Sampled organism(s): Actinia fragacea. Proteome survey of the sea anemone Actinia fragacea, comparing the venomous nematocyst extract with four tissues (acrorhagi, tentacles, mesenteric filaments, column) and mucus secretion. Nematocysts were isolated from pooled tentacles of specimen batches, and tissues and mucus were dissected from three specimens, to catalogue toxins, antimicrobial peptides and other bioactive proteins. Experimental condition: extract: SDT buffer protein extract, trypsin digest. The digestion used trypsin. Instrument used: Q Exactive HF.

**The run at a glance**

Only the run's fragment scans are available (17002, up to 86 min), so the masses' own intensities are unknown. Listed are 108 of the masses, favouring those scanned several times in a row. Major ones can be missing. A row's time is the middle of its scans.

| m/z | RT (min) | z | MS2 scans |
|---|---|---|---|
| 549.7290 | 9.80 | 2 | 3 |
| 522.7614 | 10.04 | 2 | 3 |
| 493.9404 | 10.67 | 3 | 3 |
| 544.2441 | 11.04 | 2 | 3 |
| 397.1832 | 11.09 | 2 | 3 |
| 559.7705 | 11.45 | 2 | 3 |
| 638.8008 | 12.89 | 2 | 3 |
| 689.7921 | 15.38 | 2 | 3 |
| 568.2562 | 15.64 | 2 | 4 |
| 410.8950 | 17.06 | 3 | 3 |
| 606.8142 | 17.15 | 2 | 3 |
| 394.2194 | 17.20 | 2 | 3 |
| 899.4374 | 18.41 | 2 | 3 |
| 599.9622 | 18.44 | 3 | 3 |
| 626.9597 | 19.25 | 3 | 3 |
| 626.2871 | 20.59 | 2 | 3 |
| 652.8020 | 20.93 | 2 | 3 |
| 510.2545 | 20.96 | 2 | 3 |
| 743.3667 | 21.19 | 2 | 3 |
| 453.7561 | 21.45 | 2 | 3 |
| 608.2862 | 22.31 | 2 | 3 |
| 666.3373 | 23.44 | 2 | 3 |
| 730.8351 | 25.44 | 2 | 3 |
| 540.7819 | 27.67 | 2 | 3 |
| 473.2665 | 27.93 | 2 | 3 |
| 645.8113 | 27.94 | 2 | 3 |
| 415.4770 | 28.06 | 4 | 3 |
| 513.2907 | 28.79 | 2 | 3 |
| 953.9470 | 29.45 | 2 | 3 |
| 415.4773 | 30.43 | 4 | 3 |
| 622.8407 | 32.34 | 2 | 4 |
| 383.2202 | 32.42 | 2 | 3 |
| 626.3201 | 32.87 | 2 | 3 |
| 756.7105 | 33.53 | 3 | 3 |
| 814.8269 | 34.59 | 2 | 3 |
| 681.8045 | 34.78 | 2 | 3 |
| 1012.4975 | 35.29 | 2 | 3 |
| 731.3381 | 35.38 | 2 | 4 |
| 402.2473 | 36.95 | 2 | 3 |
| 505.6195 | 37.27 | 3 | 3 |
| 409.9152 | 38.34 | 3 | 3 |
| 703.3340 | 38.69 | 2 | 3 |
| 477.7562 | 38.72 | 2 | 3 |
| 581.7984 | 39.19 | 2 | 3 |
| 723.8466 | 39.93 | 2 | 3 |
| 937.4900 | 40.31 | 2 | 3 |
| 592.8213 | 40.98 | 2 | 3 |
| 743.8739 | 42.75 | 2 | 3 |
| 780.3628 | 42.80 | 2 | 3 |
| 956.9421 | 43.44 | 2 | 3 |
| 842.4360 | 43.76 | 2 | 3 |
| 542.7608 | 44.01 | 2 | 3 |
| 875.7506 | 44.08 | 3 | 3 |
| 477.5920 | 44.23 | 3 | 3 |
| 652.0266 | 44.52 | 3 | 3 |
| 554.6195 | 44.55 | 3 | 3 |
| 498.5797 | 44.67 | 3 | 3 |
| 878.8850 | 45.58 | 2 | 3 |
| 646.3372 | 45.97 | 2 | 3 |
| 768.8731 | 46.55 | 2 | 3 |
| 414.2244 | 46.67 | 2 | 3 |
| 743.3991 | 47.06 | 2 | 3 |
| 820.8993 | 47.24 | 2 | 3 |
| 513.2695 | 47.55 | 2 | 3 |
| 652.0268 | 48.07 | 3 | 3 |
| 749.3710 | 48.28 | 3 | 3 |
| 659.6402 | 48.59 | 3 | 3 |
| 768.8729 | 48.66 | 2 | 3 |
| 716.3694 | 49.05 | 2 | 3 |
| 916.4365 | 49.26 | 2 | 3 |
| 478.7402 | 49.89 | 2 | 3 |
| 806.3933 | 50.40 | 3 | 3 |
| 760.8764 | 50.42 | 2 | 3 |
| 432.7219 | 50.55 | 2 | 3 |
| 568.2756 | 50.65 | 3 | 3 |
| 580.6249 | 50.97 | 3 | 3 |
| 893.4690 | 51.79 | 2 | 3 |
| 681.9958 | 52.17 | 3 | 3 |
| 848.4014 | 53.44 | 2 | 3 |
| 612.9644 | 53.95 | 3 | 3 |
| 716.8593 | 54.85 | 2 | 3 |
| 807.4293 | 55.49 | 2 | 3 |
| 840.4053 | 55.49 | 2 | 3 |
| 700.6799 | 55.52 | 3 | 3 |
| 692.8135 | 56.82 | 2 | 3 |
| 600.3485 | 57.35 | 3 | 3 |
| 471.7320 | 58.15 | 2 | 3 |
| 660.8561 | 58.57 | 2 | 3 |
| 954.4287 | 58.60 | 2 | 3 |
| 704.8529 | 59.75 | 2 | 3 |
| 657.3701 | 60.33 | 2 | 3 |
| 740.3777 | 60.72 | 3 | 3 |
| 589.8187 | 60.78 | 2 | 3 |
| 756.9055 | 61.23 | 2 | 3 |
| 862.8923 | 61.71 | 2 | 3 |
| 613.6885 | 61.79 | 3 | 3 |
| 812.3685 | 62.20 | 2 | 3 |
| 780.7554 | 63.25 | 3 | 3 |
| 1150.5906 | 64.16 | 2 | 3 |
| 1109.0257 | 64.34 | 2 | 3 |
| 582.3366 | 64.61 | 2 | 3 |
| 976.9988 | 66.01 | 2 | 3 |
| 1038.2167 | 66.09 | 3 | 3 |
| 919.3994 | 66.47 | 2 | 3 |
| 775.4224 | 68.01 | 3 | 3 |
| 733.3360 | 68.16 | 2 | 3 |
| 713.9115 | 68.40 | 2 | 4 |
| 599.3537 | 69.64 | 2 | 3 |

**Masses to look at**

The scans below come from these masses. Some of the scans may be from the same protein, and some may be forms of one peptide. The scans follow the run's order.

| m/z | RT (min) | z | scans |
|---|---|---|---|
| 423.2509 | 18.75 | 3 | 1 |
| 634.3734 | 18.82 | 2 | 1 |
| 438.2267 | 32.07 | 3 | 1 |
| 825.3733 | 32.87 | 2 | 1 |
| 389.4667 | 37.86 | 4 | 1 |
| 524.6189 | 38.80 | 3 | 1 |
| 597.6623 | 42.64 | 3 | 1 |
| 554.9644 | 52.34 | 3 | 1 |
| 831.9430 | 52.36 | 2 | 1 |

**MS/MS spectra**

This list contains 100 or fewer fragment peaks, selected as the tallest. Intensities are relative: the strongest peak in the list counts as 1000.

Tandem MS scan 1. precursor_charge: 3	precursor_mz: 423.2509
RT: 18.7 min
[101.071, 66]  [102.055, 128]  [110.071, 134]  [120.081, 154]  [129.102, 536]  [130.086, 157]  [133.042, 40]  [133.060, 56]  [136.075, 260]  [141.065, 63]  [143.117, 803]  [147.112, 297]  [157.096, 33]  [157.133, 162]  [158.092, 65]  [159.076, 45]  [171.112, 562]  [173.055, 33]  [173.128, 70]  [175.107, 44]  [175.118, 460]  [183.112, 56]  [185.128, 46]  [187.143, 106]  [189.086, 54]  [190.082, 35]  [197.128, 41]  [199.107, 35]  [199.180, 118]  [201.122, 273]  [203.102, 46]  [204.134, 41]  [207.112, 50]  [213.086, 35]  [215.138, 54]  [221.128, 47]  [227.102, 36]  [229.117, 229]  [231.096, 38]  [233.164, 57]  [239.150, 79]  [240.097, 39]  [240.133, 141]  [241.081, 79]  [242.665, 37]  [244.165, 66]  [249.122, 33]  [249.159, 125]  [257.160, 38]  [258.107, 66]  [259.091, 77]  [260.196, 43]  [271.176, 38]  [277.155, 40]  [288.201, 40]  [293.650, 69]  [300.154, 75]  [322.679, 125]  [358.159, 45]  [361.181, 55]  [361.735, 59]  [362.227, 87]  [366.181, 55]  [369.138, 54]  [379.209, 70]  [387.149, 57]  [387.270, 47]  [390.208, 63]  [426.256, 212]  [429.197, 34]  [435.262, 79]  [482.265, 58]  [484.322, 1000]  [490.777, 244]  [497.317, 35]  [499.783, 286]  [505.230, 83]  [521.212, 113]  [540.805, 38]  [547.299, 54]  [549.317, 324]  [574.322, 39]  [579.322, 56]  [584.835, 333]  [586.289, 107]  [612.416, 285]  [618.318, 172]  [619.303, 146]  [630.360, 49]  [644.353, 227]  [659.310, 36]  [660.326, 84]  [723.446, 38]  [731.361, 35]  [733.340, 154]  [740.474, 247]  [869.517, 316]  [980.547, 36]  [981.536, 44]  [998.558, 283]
Fragment annotation: [(175.118, "y1"), (288.201, "y2"), (387.270, "y3"), (484.322, "y4"), (242.665, "y4²⁺"), (612.416, "y5"), (740.474, "y6"), (869.517, "y7"), (435.262, "y7²⁺"), (998.558, "y8"), (499.783, "y8²⁺"), (549.317, "y9²⁺"), (584.835, "y10²⁺"), (171.112, "b2"), (490.777, "b9²⁺"), (158.092, "y1-NH3"), (271.176, "y2-NH3"), (723.446, "y6-NH3"), (362.227, "y6-NH3²⁺"), (426.256, "y7-H2O²⁺"), (981.536, "y8-NH3"), (540.805, "y9-NH3²⁺"), (143.117, "a2"), (197.128, "PV internal"), (201.122, "VE-CO internal"), (229.117, "VE internal"), (231.096, "EE-CO internal"), (240.097, "EQ-H2O internal"), (241.081, "EE-H2O internal"), (257.160, "QK internal"), (258.107, "EQ internal"), (259.091, "EE internal"), (300.154, "AVE internal"), (358.159, "VEE internal"), (369.138, "EEQ-H2O internal"), (387.149, "EEQ internal"), (429.197, "AVEE internal"), (101.071, "imm(Q)"), (102.055, "imm(E)")]
Candidate sequences:
1. VAVEEQKPVIR, 0.99
From: Uncharacterized protein LOC116306924 isoform X3 (LOC116306924, A0A6P8J0F4, Actinia tenebrosa)

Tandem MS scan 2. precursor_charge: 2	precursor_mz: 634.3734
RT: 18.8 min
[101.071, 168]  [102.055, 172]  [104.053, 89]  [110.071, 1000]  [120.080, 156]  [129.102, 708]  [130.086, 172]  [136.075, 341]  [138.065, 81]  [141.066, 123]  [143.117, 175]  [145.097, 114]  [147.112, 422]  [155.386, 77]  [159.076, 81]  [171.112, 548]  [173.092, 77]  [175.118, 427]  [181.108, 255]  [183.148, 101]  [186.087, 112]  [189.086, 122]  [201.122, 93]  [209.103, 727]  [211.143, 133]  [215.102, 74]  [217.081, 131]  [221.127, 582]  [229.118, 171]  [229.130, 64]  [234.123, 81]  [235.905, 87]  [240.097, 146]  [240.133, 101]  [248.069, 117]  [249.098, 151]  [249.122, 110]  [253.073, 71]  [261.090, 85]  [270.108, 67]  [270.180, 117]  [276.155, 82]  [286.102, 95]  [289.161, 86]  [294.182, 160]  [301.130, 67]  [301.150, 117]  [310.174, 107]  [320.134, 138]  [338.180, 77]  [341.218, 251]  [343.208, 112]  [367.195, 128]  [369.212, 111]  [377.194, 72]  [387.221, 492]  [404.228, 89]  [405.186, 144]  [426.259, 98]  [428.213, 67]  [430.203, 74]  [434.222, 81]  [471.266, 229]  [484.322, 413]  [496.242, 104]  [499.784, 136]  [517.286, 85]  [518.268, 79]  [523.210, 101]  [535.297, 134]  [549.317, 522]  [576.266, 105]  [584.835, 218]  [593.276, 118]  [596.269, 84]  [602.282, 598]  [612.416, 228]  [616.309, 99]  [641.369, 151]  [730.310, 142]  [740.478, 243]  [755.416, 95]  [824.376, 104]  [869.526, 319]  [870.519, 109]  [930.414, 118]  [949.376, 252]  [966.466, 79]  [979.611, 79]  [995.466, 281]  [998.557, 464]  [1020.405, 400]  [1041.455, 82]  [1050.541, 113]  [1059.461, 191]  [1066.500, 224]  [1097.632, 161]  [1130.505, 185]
The same neutral mass as scan 1, in a different charge state and at about the same time. Shared peaks include that scan's y1, y4, y5, y6, y8, y8²⁺, y9²⁺ and y10²⁺.
Fragment annotation: [(175.118, "y1"), (484.322, "y4"), (612.416, "y5"), (740.478, "y6"), (998.557, "y8"), (499.784, "y8²⁺"), (1097.632, "y9"), (549.317, "y9²⁺"), (584.835, "y10²⁺"), (171.112, "b2"), (270.180, "b3"), (426.259, "y7-H2O²⁺"), (143.117, "a2"), (101.071, "imm(Q)"), (102.055, "imm(E)")]
Candidate sequences:
1. VAVEEQKPVIR, 0.99
From: Uncharacterized protein LOC116306924 isoform X3 (LOC116306924, A0A6P8J0F4, Actinia tenebrosa)

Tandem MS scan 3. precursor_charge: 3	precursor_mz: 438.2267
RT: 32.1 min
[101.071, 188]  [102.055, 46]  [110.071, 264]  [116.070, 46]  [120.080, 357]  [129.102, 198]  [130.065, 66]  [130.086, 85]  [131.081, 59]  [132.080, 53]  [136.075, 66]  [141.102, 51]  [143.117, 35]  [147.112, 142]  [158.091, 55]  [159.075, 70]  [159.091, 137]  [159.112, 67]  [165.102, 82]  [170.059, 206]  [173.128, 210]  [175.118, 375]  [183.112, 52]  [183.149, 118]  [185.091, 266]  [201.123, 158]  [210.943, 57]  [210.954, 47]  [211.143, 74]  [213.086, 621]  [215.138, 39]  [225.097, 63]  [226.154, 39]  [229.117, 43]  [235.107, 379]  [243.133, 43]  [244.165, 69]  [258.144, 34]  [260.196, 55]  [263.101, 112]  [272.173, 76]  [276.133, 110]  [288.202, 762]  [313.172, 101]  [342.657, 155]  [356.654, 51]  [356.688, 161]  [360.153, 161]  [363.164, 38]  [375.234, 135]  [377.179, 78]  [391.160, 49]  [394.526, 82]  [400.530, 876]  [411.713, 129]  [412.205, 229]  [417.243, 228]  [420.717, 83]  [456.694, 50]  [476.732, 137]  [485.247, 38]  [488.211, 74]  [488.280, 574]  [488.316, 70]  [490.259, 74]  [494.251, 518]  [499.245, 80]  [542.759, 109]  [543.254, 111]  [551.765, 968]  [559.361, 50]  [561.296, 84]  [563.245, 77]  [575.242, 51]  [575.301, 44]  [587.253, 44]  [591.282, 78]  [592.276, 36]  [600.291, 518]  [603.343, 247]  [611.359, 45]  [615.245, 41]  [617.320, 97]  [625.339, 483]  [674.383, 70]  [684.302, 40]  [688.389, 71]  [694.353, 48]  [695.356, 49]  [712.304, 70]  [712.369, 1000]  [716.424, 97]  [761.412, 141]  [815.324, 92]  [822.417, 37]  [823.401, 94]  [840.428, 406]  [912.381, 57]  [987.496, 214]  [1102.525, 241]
Fragment annotation: [(175.118, "y1"), (288.202, "y2"), (417.243, "y3"), (488.280, "y4"), (625.339, "y5"), (313.172, "y5²⁺"), (712.369, "y6"), (356.688, "y6²⁺"), (840.428, "y7"), (420.717, "y7²⁺"), (987.496, "y8"), (494.251, "y8²⁺"), (1102.525, "y9"), (551.765, "y9²⁺"), (600.291, "y10²⁺"), (400.530, "y10³⁺"), (211.143, "b2"), (158.091, "y1-NH3"), (694.353, "y6-H2O"), (822.417, "y7-H2O"), (823.401, "y7-NH3"), (411.713, "y7-H2O²⁺"), (412.205, "y7-NH3²⁺"), (485.247, "y8-H2O²⁺"), (542.759, "y9-H2O²⁺"), (543.254, "y9-NH3²⁺"), (591.282, "y10-H2O²⁺"), (183.149, "a2"), (185.091, "PD-CO internal"), (213.086, "PD internal"), (215.138, "EI-CO internal"), (225.097, "SH internal"), (235.107, "DF-CO internal"), (243.133, "EI internal"), (263.101, "DF internal"), (276.133, "FQ internal"), (360.153, "PDF internal"), (363.164, "FQS internal"), (391.160, "DFQ internal"), (488.211, "PDFQ internal"), (575.242, "PDFQS internal"), (712.304, "PDFQSH internal"), (101.071, "imm(Q)"), (102.055, "imm(E)"), (110.071, "imm(H)"), (120.080, "imm(F)")]
Candidate sequences:
1. LPDFQSHAEIR, 0.99
From: Uncharacterized protein LOC116306924 isoform X3 (LOC116306924, A0A6P8J0F4, Actinia tenebrosa)

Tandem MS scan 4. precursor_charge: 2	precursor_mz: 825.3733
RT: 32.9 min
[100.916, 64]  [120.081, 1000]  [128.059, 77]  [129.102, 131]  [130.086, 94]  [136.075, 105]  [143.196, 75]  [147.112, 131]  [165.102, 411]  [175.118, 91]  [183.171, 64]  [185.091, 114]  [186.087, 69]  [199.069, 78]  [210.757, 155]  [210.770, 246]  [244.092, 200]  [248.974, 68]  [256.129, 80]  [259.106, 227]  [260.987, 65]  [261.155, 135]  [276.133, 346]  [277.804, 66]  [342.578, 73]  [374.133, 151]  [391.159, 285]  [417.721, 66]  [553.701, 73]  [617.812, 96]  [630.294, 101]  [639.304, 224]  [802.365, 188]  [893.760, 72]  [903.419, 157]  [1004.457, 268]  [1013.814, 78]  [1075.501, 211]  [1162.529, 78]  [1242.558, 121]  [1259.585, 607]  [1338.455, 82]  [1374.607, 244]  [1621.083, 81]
Fragment annotation: [(147.112, "y1"), (261.155, "y2"), (639.304, "y5"), (802.365, "y6"), (903.419, "y7"), (1004.457, "y8"), (1075.501, "y9"), (1162.529, "y10"), (1259.585, "y11"), (630.294, "y11²⁺"), (1374.607, "y12"), (276.133, "b2"), (391.159, "b3"), (129.102, "y1-H2O"), (130.086, "y1-NH3"), (1242.558, "y11-NH3"), (259.106, "b2-NH3"), (374.133, "b3-NH3"), (185.091, "PS internal"), (244.092, "QD internal"), (256.129, "PSA internal"), (120.081, "imm(F)"), (136.075, "imm(Y)")]
Candidate sequences:
1. FQDPSATTYYNTNK, 0.99
From: Uncharacterized protein LOC116306924 isoform X3 (LOC116306924, A0A6P8J0F4, Actinia tenebrosa)

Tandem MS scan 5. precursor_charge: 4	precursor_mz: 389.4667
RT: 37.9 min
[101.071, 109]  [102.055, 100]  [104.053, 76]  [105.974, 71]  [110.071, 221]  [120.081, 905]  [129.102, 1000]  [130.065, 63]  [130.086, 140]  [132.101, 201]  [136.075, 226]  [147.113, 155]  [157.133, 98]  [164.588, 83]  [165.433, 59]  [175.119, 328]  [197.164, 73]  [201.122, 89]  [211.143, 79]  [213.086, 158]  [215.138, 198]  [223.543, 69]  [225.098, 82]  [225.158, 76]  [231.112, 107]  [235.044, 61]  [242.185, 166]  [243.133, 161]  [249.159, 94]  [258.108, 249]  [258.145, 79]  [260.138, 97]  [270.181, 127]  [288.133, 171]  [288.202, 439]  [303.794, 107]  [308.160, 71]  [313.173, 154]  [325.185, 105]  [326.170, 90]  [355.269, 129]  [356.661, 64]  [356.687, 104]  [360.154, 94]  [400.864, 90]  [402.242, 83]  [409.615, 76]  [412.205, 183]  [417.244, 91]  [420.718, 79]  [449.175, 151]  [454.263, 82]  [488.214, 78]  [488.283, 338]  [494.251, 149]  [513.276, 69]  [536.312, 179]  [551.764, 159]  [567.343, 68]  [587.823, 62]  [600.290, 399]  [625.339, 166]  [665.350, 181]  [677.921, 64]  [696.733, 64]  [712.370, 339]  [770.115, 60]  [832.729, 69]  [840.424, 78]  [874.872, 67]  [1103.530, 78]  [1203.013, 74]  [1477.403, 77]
Fragment annotation: [(175.119, "y1"), (288.202, "y2"), (417.244, "y3"), (488.283, "y4"), (625.339, "y5"), (313.173, "y5²⁺"), (712.370, "y6"), (356.687, "y6²⁺"), (840.424, "y7"), (420.718, "y7²⁺"), (494.251, "y8²⁺"), (551.764, "y9²⁺"), (600.290, "y10²⁺"), (242.185, "b2"), (355.269, "b3"), (567.343, "b5"), (412.205, "y7-NH3²⁺"), (225.158, "b2-NH3"), (211.143, "LP internal"), (213.086, "PD internal"), (215.138, "EI-CO internal"), (225.098, "SH internal"), (243.133, "EI internal"), (326.170, "LPD internal"), (360.154, "PDF internal"), (454.263, "KLPD internal"), (488.214, "PDFQ internal"), (101.071, "imm(Q)"), (102.055, "imm(E)"), (110.071, "imm(H)"), (120.081, "imm(F)")]
Candidate sequences:
1. IKLPDFQSHAEIR at M+1, 0.98
From: Uncharacterized protein LOC116306924 isoform X3 (LOC116306924, A0A6P8J0F4, Actinia tenebrosa)

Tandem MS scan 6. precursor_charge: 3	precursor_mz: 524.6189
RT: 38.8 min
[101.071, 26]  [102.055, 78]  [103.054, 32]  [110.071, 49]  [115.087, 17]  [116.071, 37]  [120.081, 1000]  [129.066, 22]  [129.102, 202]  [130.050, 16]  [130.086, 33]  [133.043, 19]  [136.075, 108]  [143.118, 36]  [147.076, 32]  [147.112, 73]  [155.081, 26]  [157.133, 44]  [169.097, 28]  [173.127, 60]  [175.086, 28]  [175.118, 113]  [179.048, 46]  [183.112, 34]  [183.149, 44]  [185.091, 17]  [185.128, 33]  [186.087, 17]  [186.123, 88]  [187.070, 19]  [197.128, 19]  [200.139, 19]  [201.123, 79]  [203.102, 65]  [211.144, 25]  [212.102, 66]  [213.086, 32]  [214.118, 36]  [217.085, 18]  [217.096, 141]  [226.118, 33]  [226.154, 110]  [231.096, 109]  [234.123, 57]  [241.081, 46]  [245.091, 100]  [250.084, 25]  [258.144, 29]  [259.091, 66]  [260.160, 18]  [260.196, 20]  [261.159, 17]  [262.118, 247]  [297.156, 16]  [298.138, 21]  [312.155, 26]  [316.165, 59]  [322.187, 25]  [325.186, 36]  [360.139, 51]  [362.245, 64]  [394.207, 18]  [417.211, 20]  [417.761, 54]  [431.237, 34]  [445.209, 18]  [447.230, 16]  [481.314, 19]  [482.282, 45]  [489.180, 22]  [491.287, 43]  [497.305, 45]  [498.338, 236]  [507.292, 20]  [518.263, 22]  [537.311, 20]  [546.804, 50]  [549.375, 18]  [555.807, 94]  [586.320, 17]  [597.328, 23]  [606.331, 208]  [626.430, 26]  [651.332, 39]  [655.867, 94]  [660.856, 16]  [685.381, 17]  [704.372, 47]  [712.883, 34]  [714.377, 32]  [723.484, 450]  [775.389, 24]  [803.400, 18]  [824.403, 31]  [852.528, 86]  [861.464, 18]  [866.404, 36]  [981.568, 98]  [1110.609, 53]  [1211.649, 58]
Fragment annotation: [(175.118, "y1"), (498.338, "y4"), (626.430, "y5"), (723.484, "y6"), (362.245, "y6²⁺"), (852.528, "y7"), (981.568, "y8"), (491.287, "y8²⁺"), (1110.609, "y9"), (555.807, "y9²⁺"), (1211.649, "y10"), (606.331, "y10²⁺"), (655.867, "y11²⁺"), (712.883, "y12²⁺"), (262.118, "b2"), (481.314, "y4-NH3"), (417.761, "y7-H2O²⁺"), (482.282, "y8-H2O²⁺"), (546.804, "y9-H2O²⁺"), (597.328, "y10-H2O²⁺"), (704.372, "y12-NH3²⁺"), (245.091, "b2-NH3"), (445.209, "b4-NH3"), (234.123, "a2"), (173.127, "VT-CO internal"), (183.112, "VT-H2O internal"), (183.149, "PL-CO internal"), (186.123, "NV-CO internal"), (201.123, "VT internal"), (203.102, "TE-CO internal"), (211.144, "PL internal"), (213.086, "TE-H2O internal"), (214.118, "NV internal"), (226.154, "PK internal"), (231.096, "TE internal"), (241.081, "EE-H2O internal"), (259.091, "EE internal"), (360.139, "TEE internal"), (489.180, "TEEE internal"), (549.375, "PKPLI internal"), (102.055, "imm(E)"), (120.081, "imm(F)")]
Candidate sequences:
1. FNVTEEEPKPLIR, 0.99
From: Uncharacterized protein LOC116306924 isoform X3 (LOC116306924, A0A6P8J0F4, Actinia tenebrosa)

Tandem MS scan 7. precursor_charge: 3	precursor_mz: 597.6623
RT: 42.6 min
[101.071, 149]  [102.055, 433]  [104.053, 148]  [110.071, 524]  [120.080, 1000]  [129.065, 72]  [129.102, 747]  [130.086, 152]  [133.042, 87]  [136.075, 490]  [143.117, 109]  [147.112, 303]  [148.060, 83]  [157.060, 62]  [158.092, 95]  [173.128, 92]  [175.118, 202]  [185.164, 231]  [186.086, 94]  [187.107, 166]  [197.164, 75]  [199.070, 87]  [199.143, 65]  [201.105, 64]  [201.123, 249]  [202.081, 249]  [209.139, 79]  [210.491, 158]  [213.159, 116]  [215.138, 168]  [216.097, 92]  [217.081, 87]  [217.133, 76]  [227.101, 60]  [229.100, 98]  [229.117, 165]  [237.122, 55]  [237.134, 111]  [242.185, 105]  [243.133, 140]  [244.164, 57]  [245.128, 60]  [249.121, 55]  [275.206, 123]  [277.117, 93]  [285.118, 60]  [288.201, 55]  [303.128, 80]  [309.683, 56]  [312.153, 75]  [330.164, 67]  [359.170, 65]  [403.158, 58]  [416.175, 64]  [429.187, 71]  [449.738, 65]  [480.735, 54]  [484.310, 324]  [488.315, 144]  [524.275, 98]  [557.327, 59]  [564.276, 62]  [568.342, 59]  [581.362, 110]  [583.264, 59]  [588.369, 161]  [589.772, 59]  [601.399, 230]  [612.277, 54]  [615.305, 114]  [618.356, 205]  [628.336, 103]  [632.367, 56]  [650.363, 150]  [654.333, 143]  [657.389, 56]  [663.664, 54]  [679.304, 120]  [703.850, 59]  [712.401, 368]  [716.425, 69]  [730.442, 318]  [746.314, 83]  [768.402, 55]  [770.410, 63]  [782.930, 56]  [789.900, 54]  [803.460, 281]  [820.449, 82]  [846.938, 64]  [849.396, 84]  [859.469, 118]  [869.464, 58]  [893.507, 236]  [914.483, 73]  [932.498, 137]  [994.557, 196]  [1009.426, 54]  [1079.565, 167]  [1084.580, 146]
Fragment annotation: [(147.112, "y1"), (275.206, "y2"), (588.369, "y5"), (716.425, "y6"), (803.460, "y7"), (932.498, "y8"), (1079.565, "y9"), (654.333, "y11²⁺"), (242.185, "b2"), (484.310, "b4"), (581.362, "b5"), (712.401, "b6"), (859.469, "b7"), (129.102, "y1-H2O"), (130.086, "y1-NH3"), (914.483, "y8-H2O"), (416.175, "ESQA internal"), (101.071, "imm(Q)"), (102.055, "imm(E)"), (104.053, "imm(M)"), (120.080, "imm(F)")]
Candidate sequences:
1. KLEIPMFESQAEIKK, 0.99
From: Uncharacterized protein LOC116306924 isoform X3 (LOC116306924, A0A6P8J0F4, Actinia tenebrosa)

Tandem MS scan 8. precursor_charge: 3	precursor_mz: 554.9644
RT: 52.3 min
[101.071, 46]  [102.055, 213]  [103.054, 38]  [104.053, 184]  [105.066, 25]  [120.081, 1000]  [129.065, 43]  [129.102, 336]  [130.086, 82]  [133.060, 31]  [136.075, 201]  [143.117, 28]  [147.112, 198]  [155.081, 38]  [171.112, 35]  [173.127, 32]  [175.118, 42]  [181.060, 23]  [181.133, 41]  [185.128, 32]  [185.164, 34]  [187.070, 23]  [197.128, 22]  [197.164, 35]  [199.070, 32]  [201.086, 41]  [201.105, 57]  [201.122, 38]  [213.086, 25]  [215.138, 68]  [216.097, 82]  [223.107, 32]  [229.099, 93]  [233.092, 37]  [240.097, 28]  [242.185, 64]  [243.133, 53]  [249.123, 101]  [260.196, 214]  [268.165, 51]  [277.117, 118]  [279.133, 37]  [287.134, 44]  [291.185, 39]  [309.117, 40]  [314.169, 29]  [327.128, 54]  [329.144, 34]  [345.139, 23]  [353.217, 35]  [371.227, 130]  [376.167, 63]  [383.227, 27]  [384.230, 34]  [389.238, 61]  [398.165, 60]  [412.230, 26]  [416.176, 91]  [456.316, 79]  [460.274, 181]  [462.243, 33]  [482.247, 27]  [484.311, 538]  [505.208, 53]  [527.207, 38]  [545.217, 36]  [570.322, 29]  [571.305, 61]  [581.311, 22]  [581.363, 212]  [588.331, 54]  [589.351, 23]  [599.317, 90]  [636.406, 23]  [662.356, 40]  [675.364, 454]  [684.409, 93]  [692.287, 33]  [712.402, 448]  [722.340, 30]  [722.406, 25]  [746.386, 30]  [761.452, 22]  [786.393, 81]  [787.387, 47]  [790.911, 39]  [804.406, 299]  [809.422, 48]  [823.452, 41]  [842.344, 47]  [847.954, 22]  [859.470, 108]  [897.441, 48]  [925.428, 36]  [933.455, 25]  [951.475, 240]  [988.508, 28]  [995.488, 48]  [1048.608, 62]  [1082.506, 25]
Relative to scan 7, the neutral mass is about 128.09 Da lighter. Recurring here: scan 7's b2, b4, b5, b6, b7 and y1. Shifted by that mass: that scan's y5 to 460.274 (y4 here), y6 to 588.331 (y5 here), y7 to 675.364 (y6 here), y8 to 804.406 (y7 here), y9 to 951.475 (y8 here).
Fragment annotation: [(147.112, "y1"), (260.196, "y2"), (389.238, "y3"), (460.274, "y4"), (588.331, "y5"), (675.364, "y6"), (804.406, "y7"), (951.475, "y8"), (1082.506, "y9"), (242.185, "b2"), (371.227, "b3"), (484.311, "b4"), (581.363, "b5"), (291.185, "b5²⁺"), (712.402, "b6"), (859.470, "b7"), (988.508, "b8"), (129.102, "y1-H2O"), (130.086, "y1-NH3"), (570.322, "y5-H2O"), (571.305, "y5-NH3"), (786.393, "y7-H2O"), (787.387, "y7-NH3"), (933.455, "y8-H2O"), (353.217, "b3-H2O"), (456.316, "a4"), (684.409, "a6"), (201.086, "AE internal"), (201.105, "PM-CO internal"), (215.138, "LE-CO internal"), (216.097, "SQ internal"), (229.099, "PM internal"), (243.133, "LE internal"), (249.123, "FE-CO internal"), (277.117, "FE internal"), (287.134, "SQA internal"), (314.169, "AEI internal"), (327.128, "ESQ-H2O internal"), (329.144, "QAE internal"), (345.139, "ESQ internal"), (376.167, "PMF internal"), (416.176, "ESQA internal"), (505.208, "PMFE internal"), (101.071, "imm(Q)"), (102.055, "imm(E)"), (104.053, "imm(M)"), (120.081, "imm(F)")]
Candidate sequences:
1. KLEIPMFESQAEIK, 0.99
From: Uncharacterized protein LOC116306924 isoform X3 (LOC116306924, A0A6P8J0F4, Actinia tenebrosa)

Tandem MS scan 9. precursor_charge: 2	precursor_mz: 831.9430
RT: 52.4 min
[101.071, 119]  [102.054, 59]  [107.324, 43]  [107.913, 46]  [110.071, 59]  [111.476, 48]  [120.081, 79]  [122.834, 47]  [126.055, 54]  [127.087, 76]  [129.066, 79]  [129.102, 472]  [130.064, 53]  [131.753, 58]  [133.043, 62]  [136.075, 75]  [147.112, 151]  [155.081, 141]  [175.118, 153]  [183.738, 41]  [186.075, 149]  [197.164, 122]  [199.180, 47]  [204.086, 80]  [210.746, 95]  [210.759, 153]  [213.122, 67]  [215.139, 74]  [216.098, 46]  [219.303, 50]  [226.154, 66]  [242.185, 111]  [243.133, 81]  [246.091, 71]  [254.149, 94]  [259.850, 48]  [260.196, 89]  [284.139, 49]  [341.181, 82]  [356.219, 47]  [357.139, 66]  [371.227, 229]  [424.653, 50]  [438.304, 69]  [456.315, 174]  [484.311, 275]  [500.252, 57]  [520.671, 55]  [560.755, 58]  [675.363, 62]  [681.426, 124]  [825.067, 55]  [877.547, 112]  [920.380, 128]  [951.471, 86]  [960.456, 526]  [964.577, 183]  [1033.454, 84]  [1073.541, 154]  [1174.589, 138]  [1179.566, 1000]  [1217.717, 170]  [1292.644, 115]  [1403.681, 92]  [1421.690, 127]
The same neutral mass as scan 8, in a different charge state and at about the same time. Shared peaks include scan 8's b2, b3, b4, y1, y2, y6 and y8.
Fragment annotation: [(147.112, "y1"), (260.196, "y2"), (675.363, "y6"), (951.471, "y8"), (1179.566, "y10"), (1292.644, "y11"), (1421.690, "y12"), (242.185, "b2"), (371.227, "b3"), (484.311, "b4"), (1403.681, "b12"), (129.102, "y1-H2O"), (456.315, "a4"), (356.219, "LEI internal"), (101.071, "imm(Q)"), (102.054, "imm(E)"), (120.081, "imm(F)")]
Candidate sequences:
1. KLEIPMFESQAEIK, 0.99
From: Uncharacterized protein LOC116306924 isoform X3 (LOC116306924, A0A6P8J0F4, Actinia tenebrosa)

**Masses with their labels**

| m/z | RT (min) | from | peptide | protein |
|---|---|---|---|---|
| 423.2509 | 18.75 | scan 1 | VAVEEQKPVIR | Uncharacterized protein LOC116306924 isoform X3 (A0A6P8J0F4) |
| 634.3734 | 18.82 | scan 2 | VAVEEQKPVIR | Uncharacterized protein LOC116306924 isoform X3 (A0A6P8J0F4) |
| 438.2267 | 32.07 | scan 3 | LPDFQSHAEIR | Uncharacterized protein LOC116306924 isoform X3 (A0A6P8J0F4) |
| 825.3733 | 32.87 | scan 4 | FQDPSATTYYNTNK | Uncharacterized protein LOC116306924 isoform X3 (A0A6P8J0F4) |
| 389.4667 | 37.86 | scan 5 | IKLPDFQSHAEIR at M+1 | Uncharacterized protein LOC116306924 isoform X3 (A0A6P8J0F4) |
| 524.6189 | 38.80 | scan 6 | FNVTEEEPKPLIR | Uncharacterized protein LOC116306924 isoform X3 (A0A6P8J0F4) |
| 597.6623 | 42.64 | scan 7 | KLEIPMFESQAEIKK | Uncharacterized protein LOC116306924 isoform X3 (A0A6P8J0F4) |
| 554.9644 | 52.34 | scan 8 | KLEIPMFESQAEIK | Uncharacterized protein LOC116306924 isoform X3 (A0A6P8J0F4) |
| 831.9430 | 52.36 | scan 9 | KLEIPMFESQAEIK | Uncharacterized protein LOC116306924 isoform X3 (A0A6P8J0F4) |

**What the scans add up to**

- Scans 1, 2, 3, 4, 5, 6, 7, 8 and 9: 7 peptides of Uncharacterized protein LOC116306924 isoform X3 (LOC116306924, A0A6P8J0F4, Actinia tenebrosa). These scans cover residues 34-47, 265-277, 377-391, 451-461 and 497-509 of its 1393 residues.